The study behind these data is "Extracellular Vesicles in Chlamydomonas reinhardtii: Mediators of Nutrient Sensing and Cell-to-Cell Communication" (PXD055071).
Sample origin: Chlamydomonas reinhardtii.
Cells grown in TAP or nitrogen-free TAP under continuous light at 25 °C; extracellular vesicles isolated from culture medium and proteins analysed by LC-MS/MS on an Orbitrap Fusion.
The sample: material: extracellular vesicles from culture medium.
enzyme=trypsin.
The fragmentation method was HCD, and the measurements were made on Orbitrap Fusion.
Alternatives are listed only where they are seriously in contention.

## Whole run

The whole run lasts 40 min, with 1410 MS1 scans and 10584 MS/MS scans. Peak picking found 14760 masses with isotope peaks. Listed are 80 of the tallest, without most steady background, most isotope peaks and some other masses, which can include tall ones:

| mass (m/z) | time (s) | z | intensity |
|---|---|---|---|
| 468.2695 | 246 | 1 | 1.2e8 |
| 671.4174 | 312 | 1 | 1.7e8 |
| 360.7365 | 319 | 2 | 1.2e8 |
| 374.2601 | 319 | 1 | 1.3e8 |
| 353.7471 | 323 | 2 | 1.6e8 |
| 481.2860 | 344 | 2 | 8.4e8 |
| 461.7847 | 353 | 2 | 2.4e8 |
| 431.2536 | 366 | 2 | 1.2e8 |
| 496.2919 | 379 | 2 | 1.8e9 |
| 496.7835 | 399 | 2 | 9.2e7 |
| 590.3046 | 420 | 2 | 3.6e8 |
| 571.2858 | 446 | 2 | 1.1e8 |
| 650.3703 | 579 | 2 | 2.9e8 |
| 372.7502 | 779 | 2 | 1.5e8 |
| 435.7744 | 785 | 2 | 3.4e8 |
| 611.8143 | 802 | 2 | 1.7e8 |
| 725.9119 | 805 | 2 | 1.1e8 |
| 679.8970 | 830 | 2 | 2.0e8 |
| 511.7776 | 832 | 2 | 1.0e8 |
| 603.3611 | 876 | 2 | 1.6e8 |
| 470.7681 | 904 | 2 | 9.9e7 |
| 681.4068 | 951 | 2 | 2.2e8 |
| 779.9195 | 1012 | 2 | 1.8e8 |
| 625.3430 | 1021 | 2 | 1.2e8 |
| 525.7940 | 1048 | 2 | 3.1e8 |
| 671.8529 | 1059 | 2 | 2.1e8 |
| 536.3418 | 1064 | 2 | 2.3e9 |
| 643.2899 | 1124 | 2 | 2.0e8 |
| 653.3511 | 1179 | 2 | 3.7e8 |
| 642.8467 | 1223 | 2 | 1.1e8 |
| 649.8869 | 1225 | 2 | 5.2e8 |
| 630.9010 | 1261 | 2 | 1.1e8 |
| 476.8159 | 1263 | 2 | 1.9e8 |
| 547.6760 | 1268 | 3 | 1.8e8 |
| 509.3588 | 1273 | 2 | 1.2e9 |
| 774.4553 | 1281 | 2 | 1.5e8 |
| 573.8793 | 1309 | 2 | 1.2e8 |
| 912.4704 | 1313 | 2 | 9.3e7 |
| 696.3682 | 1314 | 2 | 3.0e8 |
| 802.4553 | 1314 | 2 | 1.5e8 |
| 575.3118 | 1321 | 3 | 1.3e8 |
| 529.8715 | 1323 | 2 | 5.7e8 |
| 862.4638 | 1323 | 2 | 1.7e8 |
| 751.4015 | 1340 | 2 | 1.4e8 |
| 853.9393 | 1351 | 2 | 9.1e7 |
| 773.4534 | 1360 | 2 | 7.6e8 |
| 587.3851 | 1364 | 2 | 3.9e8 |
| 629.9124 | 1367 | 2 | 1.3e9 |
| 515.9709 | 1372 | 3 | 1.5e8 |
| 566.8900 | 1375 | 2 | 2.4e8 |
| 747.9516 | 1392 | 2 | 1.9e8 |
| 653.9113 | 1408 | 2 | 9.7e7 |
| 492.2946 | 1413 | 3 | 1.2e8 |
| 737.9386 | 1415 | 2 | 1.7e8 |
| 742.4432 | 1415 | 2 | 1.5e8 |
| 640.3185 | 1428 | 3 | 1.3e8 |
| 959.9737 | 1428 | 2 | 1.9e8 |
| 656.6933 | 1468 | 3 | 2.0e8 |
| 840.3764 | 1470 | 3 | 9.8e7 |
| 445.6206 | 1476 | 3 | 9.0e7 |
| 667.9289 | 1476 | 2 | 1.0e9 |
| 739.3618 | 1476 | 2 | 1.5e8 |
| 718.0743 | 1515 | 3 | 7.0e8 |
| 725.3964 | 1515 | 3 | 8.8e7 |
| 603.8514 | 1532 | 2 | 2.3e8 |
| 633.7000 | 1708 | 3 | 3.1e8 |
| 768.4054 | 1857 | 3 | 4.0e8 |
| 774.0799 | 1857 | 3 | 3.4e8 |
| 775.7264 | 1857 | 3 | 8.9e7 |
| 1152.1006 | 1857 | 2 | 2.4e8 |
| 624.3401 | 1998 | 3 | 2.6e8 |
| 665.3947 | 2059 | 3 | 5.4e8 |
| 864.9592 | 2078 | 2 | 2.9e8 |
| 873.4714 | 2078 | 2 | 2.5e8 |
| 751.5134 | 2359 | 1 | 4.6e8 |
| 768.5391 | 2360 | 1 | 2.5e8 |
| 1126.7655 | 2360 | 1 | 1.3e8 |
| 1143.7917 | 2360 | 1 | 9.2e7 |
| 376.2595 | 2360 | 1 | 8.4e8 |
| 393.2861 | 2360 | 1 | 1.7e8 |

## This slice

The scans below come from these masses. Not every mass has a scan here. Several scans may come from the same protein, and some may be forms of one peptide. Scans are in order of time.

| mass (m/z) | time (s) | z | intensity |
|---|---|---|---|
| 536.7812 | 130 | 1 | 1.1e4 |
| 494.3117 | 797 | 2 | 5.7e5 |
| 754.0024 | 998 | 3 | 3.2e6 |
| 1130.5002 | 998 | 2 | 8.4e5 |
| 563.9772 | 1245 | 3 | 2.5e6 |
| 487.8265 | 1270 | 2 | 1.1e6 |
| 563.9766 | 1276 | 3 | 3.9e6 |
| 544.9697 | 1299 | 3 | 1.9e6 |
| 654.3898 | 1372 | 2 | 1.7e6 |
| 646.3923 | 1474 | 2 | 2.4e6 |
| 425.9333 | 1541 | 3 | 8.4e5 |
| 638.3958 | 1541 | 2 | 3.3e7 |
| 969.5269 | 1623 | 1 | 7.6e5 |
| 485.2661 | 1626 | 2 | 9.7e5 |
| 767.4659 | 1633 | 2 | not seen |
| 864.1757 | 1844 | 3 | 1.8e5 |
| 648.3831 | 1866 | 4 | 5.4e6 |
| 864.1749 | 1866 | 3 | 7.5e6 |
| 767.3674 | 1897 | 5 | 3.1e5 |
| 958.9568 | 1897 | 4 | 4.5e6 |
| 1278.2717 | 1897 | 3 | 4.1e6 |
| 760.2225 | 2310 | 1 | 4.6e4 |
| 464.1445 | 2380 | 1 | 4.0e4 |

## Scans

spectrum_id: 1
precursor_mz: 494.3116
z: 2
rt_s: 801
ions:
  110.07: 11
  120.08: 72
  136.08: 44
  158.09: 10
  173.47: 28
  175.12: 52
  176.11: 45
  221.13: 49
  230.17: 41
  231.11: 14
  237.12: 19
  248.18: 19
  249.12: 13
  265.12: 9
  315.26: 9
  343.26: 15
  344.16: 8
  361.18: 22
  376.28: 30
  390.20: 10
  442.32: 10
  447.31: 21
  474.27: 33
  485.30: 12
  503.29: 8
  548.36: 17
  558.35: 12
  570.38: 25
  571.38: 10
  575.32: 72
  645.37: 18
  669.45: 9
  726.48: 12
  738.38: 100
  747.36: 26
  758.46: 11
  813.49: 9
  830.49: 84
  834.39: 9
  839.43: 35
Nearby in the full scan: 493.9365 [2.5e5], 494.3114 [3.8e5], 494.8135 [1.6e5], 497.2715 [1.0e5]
Marked peaks: 175.12 y1 | 645.37 y6 | 343.26 b1 | 442.32 b2 | 570.38 b3 | 669.45 b4 | 726.48 b5 | 158.09 y1-NH3 | 315.26 a1 | 485.30 p-H2O++ | 230.17 whole tag
Best candidate: [TMT6plex]-LVQVGSR
Posterior probability: 0.99
Runners-up: none
Protein: Uncharacterized protein (CHLRE_06g280900v5, A8J213)

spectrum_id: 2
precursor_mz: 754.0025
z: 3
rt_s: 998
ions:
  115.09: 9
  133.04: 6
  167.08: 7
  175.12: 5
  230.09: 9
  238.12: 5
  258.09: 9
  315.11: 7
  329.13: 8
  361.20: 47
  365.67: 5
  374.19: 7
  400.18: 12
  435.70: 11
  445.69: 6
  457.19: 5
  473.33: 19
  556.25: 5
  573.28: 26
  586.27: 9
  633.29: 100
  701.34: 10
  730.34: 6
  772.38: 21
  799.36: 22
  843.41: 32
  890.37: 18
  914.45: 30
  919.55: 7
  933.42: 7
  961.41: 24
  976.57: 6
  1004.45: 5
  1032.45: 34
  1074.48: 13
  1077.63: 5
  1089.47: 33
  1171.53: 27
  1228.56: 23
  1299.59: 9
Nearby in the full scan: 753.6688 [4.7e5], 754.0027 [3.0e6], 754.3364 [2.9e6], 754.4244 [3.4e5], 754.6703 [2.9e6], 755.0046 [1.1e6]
Marked peaks: 175.12 y1 | 361.20 y2 | 573.28 y4 | 701.34 y5 | 772.38 y6 | 843.41 y7 | 914.45 y8 | 1074.48 y9 | 1171.53 y10 | 586.27 y10++ | 1228.56 y11 | 1299.59 y12 | 633.29 b4 | 730.34 b5 | 890.37 b6 | 961.41 b7 | 1032.45 b8 | 1089.47 b9 | 556.25 y4-NH3 | 933.42 a7 | 1004.45 a8 | 230.09 internal PC[Carbamidomethyl]-CO | 258.09 internal PC[Carbamidomethyl] | 315.11 internal GPC[Carbamidomethyl] | 329.13 internal PC[Carbamidomethyl]A | 457.19 internal PC[Carbamidomethyl]AAG | 133.04 immonium C(cam)
Best candidate: [TMT6plex]-C[Carbamidomethyl]AGDPC[Carbamidomethyl]AAGPC[Carbamidomethyl]AAAQPDWR
Posterior probability: 0.99
Runners-up: none
Protein: Kazal-like domain-containing protein (CHLRE_14g632450v5, A0A2K3CYT0)

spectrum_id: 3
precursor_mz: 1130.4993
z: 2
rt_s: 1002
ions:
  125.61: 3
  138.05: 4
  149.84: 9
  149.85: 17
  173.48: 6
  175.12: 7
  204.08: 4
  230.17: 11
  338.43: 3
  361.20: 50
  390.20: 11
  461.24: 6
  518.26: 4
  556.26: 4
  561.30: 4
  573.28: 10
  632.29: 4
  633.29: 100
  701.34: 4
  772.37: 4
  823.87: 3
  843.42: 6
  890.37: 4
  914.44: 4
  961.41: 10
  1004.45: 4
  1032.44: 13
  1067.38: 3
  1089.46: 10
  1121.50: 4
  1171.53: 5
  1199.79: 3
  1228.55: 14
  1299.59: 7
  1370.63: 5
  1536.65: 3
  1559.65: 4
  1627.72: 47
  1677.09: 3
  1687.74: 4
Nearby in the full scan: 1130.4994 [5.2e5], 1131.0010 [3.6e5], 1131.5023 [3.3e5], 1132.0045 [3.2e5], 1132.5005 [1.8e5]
The same neutral mass as scan 2, at another charge and at about the same time. Recurring here: that scan's y4, y5, y6, y7, y8, y10, y11 and y12.
Marked peaks: 175.12 y1 | 361.20 y2 | 573.28 y4 | 701.34 y5 | 772.37 y6 | 843.42 y7 | 914.44 y8 | 1171.53 y10 | 1228.55 y11 | 1299.59 y12 | 1370.63 y13 | 1627.72 y15 | 390.20 b1 | 461.24 b2 | 518.26 b3 | 633.29 b4 | 890.37 b6 | 961.41 b7 | 1032.44 b8 | 1089.46 b9 | 1559.65 b14 | 1687.74 b15 | 556.26 y4-NH3 | 1004.45 a8 | 1121.50 p-H2O++ | 230.17 whole tag
Best candidate: [TMT6plex]-C[Carbamidomethyl]AGDPC[Carbamidomethyl]AAGPC[Carbamidomethyl]AAAQPDWR
Posterior probability: 0.99
Runners-up: none
Protein: Kazal-like domain-containing protein (CHLRE_14g632450v5, A0A2K3CYT0)

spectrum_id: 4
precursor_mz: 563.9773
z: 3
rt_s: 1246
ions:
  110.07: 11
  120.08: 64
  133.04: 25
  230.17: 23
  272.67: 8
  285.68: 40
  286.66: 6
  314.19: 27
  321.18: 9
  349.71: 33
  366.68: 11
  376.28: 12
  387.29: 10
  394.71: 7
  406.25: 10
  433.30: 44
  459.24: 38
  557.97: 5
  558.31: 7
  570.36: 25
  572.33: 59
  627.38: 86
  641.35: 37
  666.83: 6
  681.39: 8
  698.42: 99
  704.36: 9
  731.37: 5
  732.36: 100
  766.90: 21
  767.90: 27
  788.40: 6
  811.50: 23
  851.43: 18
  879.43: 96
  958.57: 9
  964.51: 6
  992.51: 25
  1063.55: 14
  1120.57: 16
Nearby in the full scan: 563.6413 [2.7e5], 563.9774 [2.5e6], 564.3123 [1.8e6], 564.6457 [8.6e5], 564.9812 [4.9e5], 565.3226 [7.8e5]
Marked peaks: 376.28 y1 | 570.36 y2 | 285.68 y2++ | 627.38 y3 | 314.19 y3++ | 698.42 y4 | 349.71 y4++ | 811.50 y5 | 406.25 y5++ | 958.57 y6 | 459.24 b2 | 572.33 b3 | 732.36 b4 | 879.43 b5 | 992.51 b6 | 1063.55 b7 | 1120.57 b8 | 681.39 y4-NH3 | 704.36 a4 | 851.43 a5 | 964.51 a6 | 557.97 p-H2O+++ | 558.31 p-NH3+++ | 110.07 immonium H | 120.08 immonium F | 133.04 immonium C(cam) | 230.17 whole tag
Best candidate: [TMT6plex]-NDIC[Carbamidomethyl]FLAGH[Carbamidomethyl]K[TMT6plex]
Posterior probability: 0.90
Runners-up: none
Protein: Kazal-like domain-containing protein (CHLRE_14g632450v5, A0A2K3CYT0)

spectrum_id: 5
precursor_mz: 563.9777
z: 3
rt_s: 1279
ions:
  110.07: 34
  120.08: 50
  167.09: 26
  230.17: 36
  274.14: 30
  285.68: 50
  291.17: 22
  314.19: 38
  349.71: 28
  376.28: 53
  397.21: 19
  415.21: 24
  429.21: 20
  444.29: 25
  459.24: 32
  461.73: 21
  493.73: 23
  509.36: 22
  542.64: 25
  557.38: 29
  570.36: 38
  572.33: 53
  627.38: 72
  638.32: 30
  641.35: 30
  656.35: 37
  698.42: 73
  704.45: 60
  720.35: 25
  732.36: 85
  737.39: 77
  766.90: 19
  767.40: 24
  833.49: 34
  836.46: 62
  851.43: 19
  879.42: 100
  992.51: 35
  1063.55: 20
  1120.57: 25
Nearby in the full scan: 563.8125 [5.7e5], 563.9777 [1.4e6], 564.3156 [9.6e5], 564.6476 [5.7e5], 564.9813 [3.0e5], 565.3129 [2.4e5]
Same precursor as scan 4. Recurring here: that scan's b8, y1, y2, y2++, y3, y3++, y4 and y4++.
Marked peaks: 376.28 y1 | 570.36 y2 | 285.68 y2++ | 627.38 y3 | 314.19 y3++ | 698.42 y4 | 349.71 y4++ | 459.24 b2 | 572.33 b3 | 732.36 b4 | 879.42 b5 | 992.51 b6 | 1063.55 b7 | 1120.57 b8 | 851.43 a5 | 110.07 immonium H | 120.08 immonium F | 230.17 whole tag
Best candidate: [TMT6plex]-NDIC[Carbamidomethyl]FLAGH[Carbamidomethyl]K[TMT6plex]
Posterior probability: 0.90
Runners-up: none
Protein: Kazal-like domain-containing protein (CHLRE_14g632450v5, A0A2K3CYT0)

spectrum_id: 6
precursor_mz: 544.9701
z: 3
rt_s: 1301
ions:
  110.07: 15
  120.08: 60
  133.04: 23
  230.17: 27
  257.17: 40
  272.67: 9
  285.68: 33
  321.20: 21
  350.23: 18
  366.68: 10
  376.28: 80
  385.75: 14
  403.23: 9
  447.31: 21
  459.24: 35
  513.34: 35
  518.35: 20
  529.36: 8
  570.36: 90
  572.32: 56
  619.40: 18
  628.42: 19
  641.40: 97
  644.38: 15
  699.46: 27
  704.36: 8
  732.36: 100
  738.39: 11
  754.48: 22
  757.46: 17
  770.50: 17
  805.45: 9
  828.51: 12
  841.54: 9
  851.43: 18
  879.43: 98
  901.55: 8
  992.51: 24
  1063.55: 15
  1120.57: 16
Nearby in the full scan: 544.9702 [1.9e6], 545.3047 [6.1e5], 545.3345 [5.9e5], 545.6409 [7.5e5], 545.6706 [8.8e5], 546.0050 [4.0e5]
Against scan 4, the neutral mass is about 57.02 Da lighter. The peaks in common include scan 4's b2, b3, b4, b5, b6, b7, b8 and y1. Shifted by that mass, divided by the ion's charge: that scan's y2 to 513.34, y2++ to 257.17, y3 to 570.36, y3++ to 285.68, y4 to 641.40.
Marked peaks: 376.28 y1 | 513.34 y2 | 257.17 y2++ | 570.36 y3 | 285.68 y3++ | 641.40 y4 | 754.48 y5 | 901.55 y6 | 459.24 b2 | 572.32 b3 | 732.36 b4 | 879.43 b5 | 992.51 b6 | 1063.55 b7 | 1120.57 b8 | 704.36 a4 | 851.43 a5 | 110.07 immonium H | 120.08 immonium F | 133.04 immonium C(cam) | 230.17 whole tag
Best candidate: [TMT6plex]-NDIC[Carbamidomethyl]FLAGHK[TMT6plex]
Posterior probability: 0.99
Runners-up: none
Protein: Kazal-like domain-containing protein (CHLRE_14g632450v5, A0A2K3CYT0)

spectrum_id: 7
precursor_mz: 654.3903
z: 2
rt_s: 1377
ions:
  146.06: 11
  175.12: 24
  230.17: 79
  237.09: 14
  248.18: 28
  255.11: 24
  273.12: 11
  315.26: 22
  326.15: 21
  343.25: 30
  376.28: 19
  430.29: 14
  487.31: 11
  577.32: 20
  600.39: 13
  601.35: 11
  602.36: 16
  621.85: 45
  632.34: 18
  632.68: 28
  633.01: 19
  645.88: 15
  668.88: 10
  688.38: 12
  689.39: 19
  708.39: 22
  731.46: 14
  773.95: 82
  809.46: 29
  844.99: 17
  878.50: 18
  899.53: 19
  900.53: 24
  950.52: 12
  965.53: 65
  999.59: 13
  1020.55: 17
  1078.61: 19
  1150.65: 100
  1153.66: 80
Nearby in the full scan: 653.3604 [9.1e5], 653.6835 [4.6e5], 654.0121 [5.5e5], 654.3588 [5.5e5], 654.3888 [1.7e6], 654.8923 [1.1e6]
Marked peaks: 376.28 y1 | 708.39 y3 | 878.50 y5 | 965.53 y6 | 343.25 b1 | 430.29 b2 | 487.31 b3 | 600.39 b4 | 577.32 y2-NH3 | 315.26 a1 | 645.88 p-NH3++ | 230.17 whole tag
Best candidate: [TMT6plex]-ISGINW[Dioxidation]K[TMT6plex]
Posterior probability: 0.90
Runners-up: none
Protein: Elongation factor Tu, chloroplastic (CHLRE_12g498600v5, A0A2K3D3E1)

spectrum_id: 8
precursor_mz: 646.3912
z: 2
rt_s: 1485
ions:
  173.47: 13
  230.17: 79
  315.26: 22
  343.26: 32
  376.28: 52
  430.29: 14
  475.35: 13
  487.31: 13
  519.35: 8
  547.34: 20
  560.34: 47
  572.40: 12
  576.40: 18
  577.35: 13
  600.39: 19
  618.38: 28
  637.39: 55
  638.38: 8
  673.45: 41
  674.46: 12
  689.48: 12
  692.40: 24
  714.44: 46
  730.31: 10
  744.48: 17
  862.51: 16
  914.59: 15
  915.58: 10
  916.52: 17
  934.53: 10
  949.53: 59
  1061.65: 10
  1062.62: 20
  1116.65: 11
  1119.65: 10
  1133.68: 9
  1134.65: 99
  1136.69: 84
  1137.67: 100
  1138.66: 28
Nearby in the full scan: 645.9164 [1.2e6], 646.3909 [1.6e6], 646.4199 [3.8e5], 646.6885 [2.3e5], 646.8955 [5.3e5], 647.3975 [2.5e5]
Against scan 7, the neutral mass is about 16.00 Da lighter. Recurring here: that scan's b1, b2, b3, b4 and y1. Shifted by that mass: scan 7's y3 to 692.40, y6 to 949.53.
Marked peaks: 376.28 y1 | 692.40 y3 | 949.53 y6 | 343.26 b1 | 430.29 b2 | 487.31 b3 | 600.39 b4 | 714.44 b5 | 916.52 b6 | 560.34 y2-H2O | 315.26 a1 | 572.40 a4 | 637.39 p-H2O++ | 230.17 whole tag
Best candidate: [TMT6plex]-ISGINW[Oxidation]K[TMT6plex]
Posterior probability: 0.90
Runners-up: none
Protein: Elongation factor Tu, chloroplastic (CHLRE_12g498600v5, A0A2K3D3E1)

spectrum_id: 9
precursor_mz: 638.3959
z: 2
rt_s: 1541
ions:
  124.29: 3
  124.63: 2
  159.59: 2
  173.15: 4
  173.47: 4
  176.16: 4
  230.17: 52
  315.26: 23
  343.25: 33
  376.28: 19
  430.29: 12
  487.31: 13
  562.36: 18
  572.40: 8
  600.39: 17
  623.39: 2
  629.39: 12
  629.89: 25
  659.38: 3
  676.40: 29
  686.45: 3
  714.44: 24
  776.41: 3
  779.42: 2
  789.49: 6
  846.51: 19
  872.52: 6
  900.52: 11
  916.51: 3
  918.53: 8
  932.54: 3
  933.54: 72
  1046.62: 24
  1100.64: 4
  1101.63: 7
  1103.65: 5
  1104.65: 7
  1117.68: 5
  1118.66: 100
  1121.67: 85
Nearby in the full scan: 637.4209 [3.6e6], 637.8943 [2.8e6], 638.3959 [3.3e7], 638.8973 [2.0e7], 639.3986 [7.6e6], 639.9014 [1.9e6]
Compared with scan 8, this peptide measures about 15.99 Da lighter. The peaks in common include that scan's b1, b2, b3, b4, b5 and y1. Moved by the same mass: scan 8's b6 to 900.52, y3 to 676.40, y6 to 933.54.
Marked peaks: 376.28 y1 | 562.36 y2 | 676.40 y3 | 789.49 y4 | 846.51 y5 | 933.54 y6 | 343.25 b1 | 430.29 b2 | 487.31 b3 | 600.39 b4 | 714.44 b5 | 900.52 b6 | 659.38 y3-NH3 | 916.51 y6-NH3 | 315.26 a1 | 572.40 a4 | 872.52 a6 | 629.39 p-H2O++ | 629.89 p-NH3++ | 230.17 whole tag
Best candidate: [TMT6plex]-ISGINWK[TMT6plex]
Posterior probability: 0.99
Runners-up: none
Protein: Elongation factor Tu, chloroplastic (CHLRE_12g498600v5, A0A2K3D3E1)

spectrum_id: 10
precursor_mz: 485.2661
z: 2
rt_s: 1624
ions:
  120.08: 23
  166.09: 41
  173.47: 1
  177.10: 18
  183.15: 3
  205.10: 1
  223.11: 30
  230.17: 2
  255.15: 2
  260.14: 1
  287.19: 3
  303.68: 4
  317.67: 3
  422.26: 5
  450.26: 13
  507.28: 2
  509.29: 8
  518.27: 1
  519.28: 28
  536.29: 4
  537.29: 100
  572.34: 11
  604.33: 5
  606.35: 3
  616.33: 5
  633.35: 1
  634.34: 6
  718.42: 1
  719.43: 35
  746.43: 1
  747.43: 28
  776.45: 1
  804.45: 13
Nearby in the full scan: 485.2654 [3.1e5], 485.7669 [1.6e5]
Marked peaks: 166.09 y1 | 223.11 y2 | 287.19 b1 | 450.26 b2 | 537.29 b3 | 634.34 b4 | 747.43 b5 | 804.45 b6 | 205.10 y2-H2O | 519.28 b3-H2O | 616.33 b4-H2O | 422.26 a2 | 509.29 a3 | 606.35 a4 | 719.43 a5 | 776.45 a6 | 120.08 immonium F | 230.17 whole tag
Best candidate: [TMT6plex]-GYSPIGF
Posterior probability: 0.99
Runners-up: none
Protein: Elongation factor Tu, chloroplastic (CHLRE_12g498600v5, A0A2K3D3E1)

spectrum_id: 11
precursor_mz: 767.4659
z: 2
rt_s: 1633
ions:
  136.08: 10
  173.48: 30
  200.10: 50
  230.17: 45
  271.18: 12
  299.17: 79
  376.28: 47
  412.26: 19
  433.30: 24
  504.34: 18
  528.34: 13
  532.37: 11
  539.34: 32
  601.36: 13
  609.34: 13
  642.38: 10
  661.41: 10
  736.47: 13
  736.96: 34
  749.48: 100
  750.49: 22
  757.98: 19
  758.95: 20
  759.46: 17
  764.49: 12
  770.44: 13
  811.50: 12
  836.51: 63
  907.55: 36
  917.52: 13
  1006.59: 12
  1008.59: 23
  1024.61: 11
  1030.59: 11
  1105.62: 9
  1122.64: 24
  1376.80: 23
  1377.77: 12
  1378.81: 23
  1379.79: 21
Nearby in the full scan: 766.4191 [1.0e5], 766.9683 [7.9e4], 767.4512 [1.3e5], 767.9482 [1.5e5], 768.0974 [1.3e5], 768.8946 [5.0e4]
Marked peaks: 376.28 y1 | 433.30 y2 | 504.34 y3 | 764.49 y5 | 1006.59 y7 | 528.34 b3 | 642.38 b4 | 770.44 b5 | 917.52 b6 | 1030.59 b7 | 758.95 p-NH3++ | 230.17 whole tag
Best candidate: [TMT6plex]-NALNQFIAGK[TMT6plex]
Posterior probability: 0.99
Runners-up: none
Protein: Uncharacterized protein (CHLRE_12g550400v5, A8IYH1)

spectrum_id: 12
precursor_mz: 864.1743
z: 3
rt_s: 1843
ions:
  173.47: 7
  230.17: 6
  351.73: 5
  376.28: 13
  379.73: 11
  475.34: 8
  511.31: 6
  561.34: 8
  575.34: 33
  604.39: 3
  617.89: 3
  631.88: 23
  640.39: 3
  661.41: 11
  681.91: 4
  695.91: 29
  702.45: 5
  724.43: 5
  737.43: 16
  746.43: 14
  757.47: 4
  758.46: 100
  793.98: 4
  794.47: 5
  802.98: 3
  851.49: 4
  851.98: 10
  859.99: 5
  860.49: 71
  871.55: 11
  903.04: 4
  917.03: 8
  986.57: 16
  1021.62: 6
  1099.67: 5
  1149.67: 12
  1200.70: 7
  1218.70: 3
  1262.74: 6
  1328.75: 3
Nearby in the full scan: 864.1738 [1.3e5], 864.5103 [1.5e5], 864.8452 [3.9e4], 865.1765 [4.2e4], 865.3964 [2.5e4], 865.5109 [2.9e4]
Marked peaks: 376.28 y1 | 475.34 y2 | 604.39 y3 | 661.41 y4 | 758.46 y5 | 379.73 y5++ | 871.55 y6 | 986.57 y7 | 1099.67 y8 | 1200.70 y9 | 1328.75 y10 | 702.45 b2 | 351.73 b2++ | 1021.62 b5 | 511.31 b5++ | 1149.67 b6 | 575.34 b6++ | 1262.74 b7 | 631.88 b7++ | 695.91 b8++ | 746.43 b9++ | 802.98 b10++ | 860.49 b11++ | 917.03 b12++ | 737.43 b9-H2O++ | 793.98 b10-H2O++ | 794.47 b10-NH3++ | 851.49 b11-H2O++ | 851.98 b11-NH3++ | 230.17 whole tag
Best candidate: [TMT6plex]-K[TMT6plex]DFTAQIQTLDIPGEVK[TMT6plex]
Posterior probability: 0.99
Runners-up: none
Protein: Elongation factor Tu, chloroplastic (CHLRE_12g498600v5, A0A2K3D3E1)

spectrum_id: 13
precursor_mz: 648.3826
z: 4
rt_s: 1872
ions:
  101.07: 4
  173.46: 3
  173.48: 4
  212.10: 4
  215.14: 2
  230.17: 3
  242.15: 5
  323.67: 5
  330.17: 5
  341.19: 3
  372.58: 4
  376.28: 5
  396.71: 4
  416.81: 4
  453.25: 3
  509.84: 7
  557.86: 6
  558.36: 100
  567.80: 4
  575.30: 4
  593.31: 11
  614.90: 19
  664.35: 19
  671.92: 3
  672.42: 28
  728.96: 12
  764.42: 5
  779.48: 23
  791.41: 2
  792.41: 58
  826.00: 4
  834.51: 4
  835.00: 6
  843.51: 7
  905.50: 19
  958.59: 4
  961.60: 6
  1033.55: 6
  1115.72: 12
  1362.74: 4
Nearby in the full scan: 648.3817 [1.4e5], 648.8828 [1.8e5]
Marked peaks: 376.28 y1 | 416.81 y3++ | 509.84 y5++ | 1115.72 y6 | 558.36 y6++ | 372.58 y6+++ | 614.90 y7++ | 672.42 y8++ | 728.96 y9++ | 779.48 y10++ | 843.51 y11++ | 593.31 b3 | 664.35 b4 | 792.41 b5 | 905.50 b6 | 1033.55 b7 | 834.51 y11-H2O++ | 835.00 y11-NH3++ | 575.30 b3-H2O | 764.42 a5 | 215.14 internal TL | 242.15 internal QI | 330.17 internal TLD | 101.07 immonium Q | 230.17 whole tag
Best candidate: [TMT6plex]-DFTAQIQTLDIPGEVK[TMT6plex]K[TMT6plex]
Posterior probability: 0.99
Runners-up: none
Protein: Elongation factor Tu, chloroplastic (CHLRE_12g498600v5, A0A2K3D3E1)

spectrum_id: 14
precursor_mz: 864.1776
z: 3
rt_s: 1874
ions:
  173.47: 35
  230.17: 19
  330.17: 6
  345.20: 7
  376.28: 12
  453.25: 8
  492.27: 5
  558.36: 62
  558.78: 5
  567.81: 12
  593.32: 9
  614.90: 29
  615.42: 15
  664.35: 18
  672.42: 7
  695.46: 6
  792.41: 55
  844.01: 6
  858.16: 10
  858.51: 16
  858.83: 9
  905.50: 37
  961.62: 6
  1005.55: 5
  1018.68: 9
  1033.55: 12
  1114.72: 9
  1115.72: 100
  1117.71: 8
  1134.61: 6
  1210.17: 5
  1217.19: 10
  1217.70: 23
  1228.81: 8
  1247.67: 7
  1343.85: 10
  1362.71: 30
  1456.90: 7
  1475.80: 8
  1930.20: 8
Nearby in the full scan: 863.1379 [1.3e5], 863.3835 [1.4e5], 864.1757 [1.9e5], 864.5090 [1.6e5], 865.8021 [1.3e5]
Same neutral mass as scan 13, in a different charge state and at about the same time. Recurring here: scan 13's b5, b6, b7, y1, y6, y6++, y7++ and y8++.
Marked peaks: 376.28 y1 | 1018.68 y5 | 1115.72 y6 | 558.36 y6++ | 1228.81 y7 | 614.90 y7++ | 1343.85 y8 | 672.42 y8++ | 1456.90 y9 | 345.20 b1 | 492.27 b2 | 593.32 b3 | 664.35 b4 | 792.41 b5 | 905.50 b6 | 1033.55 b7 | 1134.61 b8 | 1247.67 b9 | 1362.71 b10 | 1475.80 b11 | 858.16 p-H2O+++ | 858.51 p-NH3+++ | 330.17 internal TLD | 230.17 whole tag
Best candidate: [TMT6plex]-DFTAQIQTLDIPGEVK[TMT6plex]K[TMT6plex]
Posterior probability: 0.99
Runners-up: none
Protein: Elongation factor Tu, chloroplastic (CHLRE_12g498600v5, A0A2K3D3E1)

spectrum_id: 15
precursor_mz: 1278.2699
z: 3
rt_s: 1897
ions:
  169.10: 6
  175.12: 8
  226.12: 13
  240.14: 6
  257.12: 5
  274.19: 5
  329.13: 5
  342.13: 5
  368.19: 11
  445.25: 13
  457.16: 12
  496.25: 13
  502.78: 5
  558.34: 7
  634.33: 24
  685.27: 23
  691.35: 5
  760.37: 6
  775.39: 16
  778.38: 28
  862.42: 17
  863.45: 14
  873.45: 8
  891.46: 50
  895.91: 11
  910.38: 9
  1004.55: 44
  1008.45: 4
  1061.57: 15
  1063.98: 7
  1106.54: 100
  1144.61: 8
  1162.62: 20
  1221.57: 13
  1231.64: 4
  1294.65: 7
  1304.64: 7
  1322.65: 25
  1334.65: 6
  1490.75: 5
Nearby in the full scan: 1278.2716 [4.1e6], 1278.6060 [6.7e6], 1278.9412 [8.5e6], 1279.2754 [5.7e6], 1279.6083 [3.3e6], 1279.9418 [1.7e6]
Marked peaks: 175.12 y1 | 274.19 y2 | 445.25 y4 | 558.34 y5 | 775.39 y7 | 862.42 y8 | 1106.54 y10 | 1221.57 y11 | 1334.65 y12 | 895.91 y16++ | 1008.45 y18++ | 634.33 b4 | 691.35 b5 | 778.38 b6 | 891.46 b7 | 1004.55 b8 | 1061.57 b9 | 1162.62 b10 | 1322.65 b11 | 1490.75 b13 | 1063.98 y19-NH3++ | 760.37 b6-H2O | 873.45 b7-H2O | 1144.61 b10-H2O | 1304.64 b11-H2O | 1294.65 a11 | 169.10 internal PA | 226.12 internal QP | 240.14 internal PAA | 257.12 internal QQ | 329.13 internal C[Carbamidomethyl]PA | 342.13 internal PED | 368.19 internal PAAQ | 457.16 internal PEDD | 496.25 internal PAAQQ | 685.27 internal PEDDLD
Best candidate: [TMT6plex]-STTDGSILGTC[Carbamidomethyl]PAAQQPQPEDDLDPFSGC[Carbamidomethyl]LGNVR
Posterior probability: 0.99
Runners-up: none
Protein: Kazal-like domain-containing protein (CHLRE_14g632450v5, A0A2K3CYT0)

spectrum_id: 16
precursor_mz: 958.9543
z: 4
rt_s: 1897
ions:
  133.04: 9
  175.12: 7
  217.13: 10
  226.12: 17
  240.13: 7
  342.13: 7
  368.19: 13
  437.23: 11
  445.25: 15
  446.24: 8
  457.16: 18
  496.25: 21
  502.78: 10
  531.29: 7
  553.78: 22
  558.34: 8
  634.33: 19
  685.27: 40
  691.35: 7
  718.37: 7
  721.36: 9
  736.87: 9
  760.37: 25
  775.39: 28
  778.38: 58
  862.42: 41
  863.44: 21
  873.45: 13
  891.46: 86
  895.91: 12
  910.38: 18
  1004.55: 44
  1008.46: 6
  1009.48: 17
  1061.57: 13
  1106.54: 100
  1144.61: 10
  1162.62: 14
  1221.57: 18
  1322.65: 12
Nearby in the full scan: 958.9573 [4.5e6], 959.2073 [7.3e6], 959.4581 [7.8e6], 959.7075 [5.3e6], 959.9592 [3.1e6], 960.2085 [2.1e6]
Same neutral mass as scan 15, at another charge and at about the same time. Recurring here: that scan's y4, y5, y7, y8, y10, y11, y16++ and y18++.
Marked peaks: 175.12 y1 | 445.25 y4 | 558.34 y5 | 718.37 y6 | 775.39 y7 | 862.42 y8 | 1009.48 y9 | 1106.54 y10 | 553.78 y10++ | 1221.57 y11 | 895.91 y16++ | 1008.46 y18++ | 634.33 b4 | 691.35 b5 | 778.38 b6 | 891.46 b7 | 1004.55 b8 | 1061.57 b9 | 1162.62 b10 | 1322.65 b11 | 760.37 b6-H2O | 873.45 b7-H2O | 1144.61 b10-H2O | 226.12 internal QP | 240.13 internal PAA | 342.13 internal PED | 368.19 internal PAAQ | 457.16 internal PEDD | 496.25 internal PAAQQ | 685.27 internal PEDDLD | 133.04 immonium C(cam)
Best candidate: [TMT6plex]-STTDGSILGTC[Carbamidomethyl]PAAQQPQPEDDLDPFSGC[Carbamidomethyl]LGNVR
Posterior probability: 0.99
Runners-up: none
Protein: Kazal-like domain-containing protein (CHLRE_14g632450v5, A0A2K3CYT0)

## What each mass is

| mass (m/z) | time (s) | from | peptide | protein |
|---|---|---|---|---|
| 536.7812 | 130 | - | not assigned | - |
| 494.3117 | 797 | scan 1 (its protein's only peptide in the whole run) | [TMT6plex]-LVQVGSR | Uncharacterized protein (A8J213) (rests on one peptide) |
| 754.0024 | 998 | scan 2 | [TMT6plex]-C[Carbamidomethyl]AGDPC[Carbamidomethyl]AAGPC[Carbamidomethyl]AAAQPDWR | Kazal-like domain-containing protein (A0A2K3CYT0) |
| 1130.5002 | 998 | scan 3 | [TMT6plex]-C[Carbamidomethyl]AGDPC[Carbamidomethyl]AAGPC[Carbamidomethyl]AAAQPDWR | Kazal-like domain-containing protein (A0A2K3CYT0) |
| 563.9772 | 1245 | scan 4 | [TMT6plex]-NDIC[Carbamidomethyl]FLAGH[Carbamidomethyl]K[TMT6plex] | Kazal-like domain-containing protein (A0A2K3CYT0) |
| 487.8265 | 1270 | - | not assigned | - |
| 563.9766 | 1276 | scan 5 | [TMT6plex]-NDIC[Carbamidomethyl]FLAGH[Carbamidomethyl]K[TMT6plex] | Kazal-like domain-containing protein (A0A2K3CYT0) |
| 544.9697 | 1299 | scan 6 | [TMT6plex]-NDIC[Carbamidomethyl]FLAGHK[TMT6plex] | Kazal-like domain-containing protein (A0A2K3CYT0) |
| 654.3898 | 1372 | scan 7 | [TMT6plex]-ISGINW[Dioxidation]K[TMT6plex] | Elongation factor Tu, chloroplastic (A0A2K3D3E1) |
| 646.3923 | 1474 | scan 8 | [TMT6plex]-ISGINW[Oxidation]K[TMT6plex] | Elongation factor Tu, chloroplastic (A0A2K3D3E1) |
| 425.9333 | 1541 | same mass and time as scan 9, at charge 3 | [TMT6plex]-ISGINWK[TMT6plex] | Elongation factor Tu, chloroplastic (A0A2K3D3E1) |
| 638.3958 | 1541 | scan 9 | [TMT6plex]-ISGINWK[TMT6plex] | Elongation factor Tu, chloroplastic (A0A2K3D3E1) |
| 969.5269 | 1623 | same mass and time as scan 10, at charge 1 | [TMT6plex]-GYSPIGF | Elongation factor Tu, chloroplastic (A0A2K3D3E1) |
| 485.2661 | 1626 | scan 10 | [TMT6plex]-GYSPIGF | Elongation factor Tu, chloroplastic (A0A2K3D3E1) |
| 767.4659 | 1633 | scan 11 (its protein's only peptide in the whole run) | [TMT6plex]-NALNQFIAGK[TMT6plex] | Uncharacterized protein (A8IYH1) (rests on one peptide) |
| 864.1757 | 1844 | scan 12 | [TMT6plex]-K[TMT6plex]DFTAQIQTLDIPGEVK[TMT6plex] | Elongation factor Tu, chloroplastic (A0A2K3D3E1) |
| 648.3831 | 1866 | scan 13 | [TMT6plex]-DFTAQIQTLDIPGEVK[TMT6plex]K[TMT6plex] | Elongation factor Tu, chloroplastic (A0A2K3D3E1) |
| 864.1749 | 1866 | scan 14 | [TMT6plex]-DFTAQIQTLDIPGEVK[TMT6plex]K[TMT6plex] | Elongation factor Tu, chloroplastic (A0A2K3D3E1) |
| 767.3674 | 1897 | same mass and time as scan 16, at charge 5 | [TMT6plex]-STTDGSILGTC[Carbamidomethyl]PAAQQPQPEDDLDPFSGC[Carbamidomethyl]LGNVR | Kazal-like domain-containing protein (A0A2K3CYT0) |
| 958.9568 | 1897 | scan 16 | [TMT6plex]-STTDGSILGTC[Carbamidomethyl]PAAQQPQPEDDLDPFSGC[Carbamidomethyl]LGNVR | Kazal-like domain-containing protein (A0A2K3CYT0) |
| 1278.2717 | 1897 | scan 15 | [TMT6plex]-STTDGSILGTC[Carbamidomethyl]PAAQQPQPEDDLDPFSGC[Carbamidomethyl]LGNVR | Kazal-like domain-containing protein (A0A2K3CYT0) |
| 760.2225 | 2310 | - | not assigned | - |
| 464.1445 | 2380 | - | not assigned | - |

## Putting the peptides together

- Scans 2, 3, 4, 5, 6, 15 and 16: 3 peptides of Kazal-like domain-containing protein (CHLRE_14g632450v5, A0A2K3CYT0). These scans cover residues 461-513 and 985-994 of its 1054 residues.
- Scans 7, 8, 9, 10, 12, 13 and 14: 4 peptides of Elongation factor Tu, chloroplastic (CHLRE_12g498600v5, A0A2K3D3E1). These scans cover residues 396-420 and 430-436 of its 502 residues.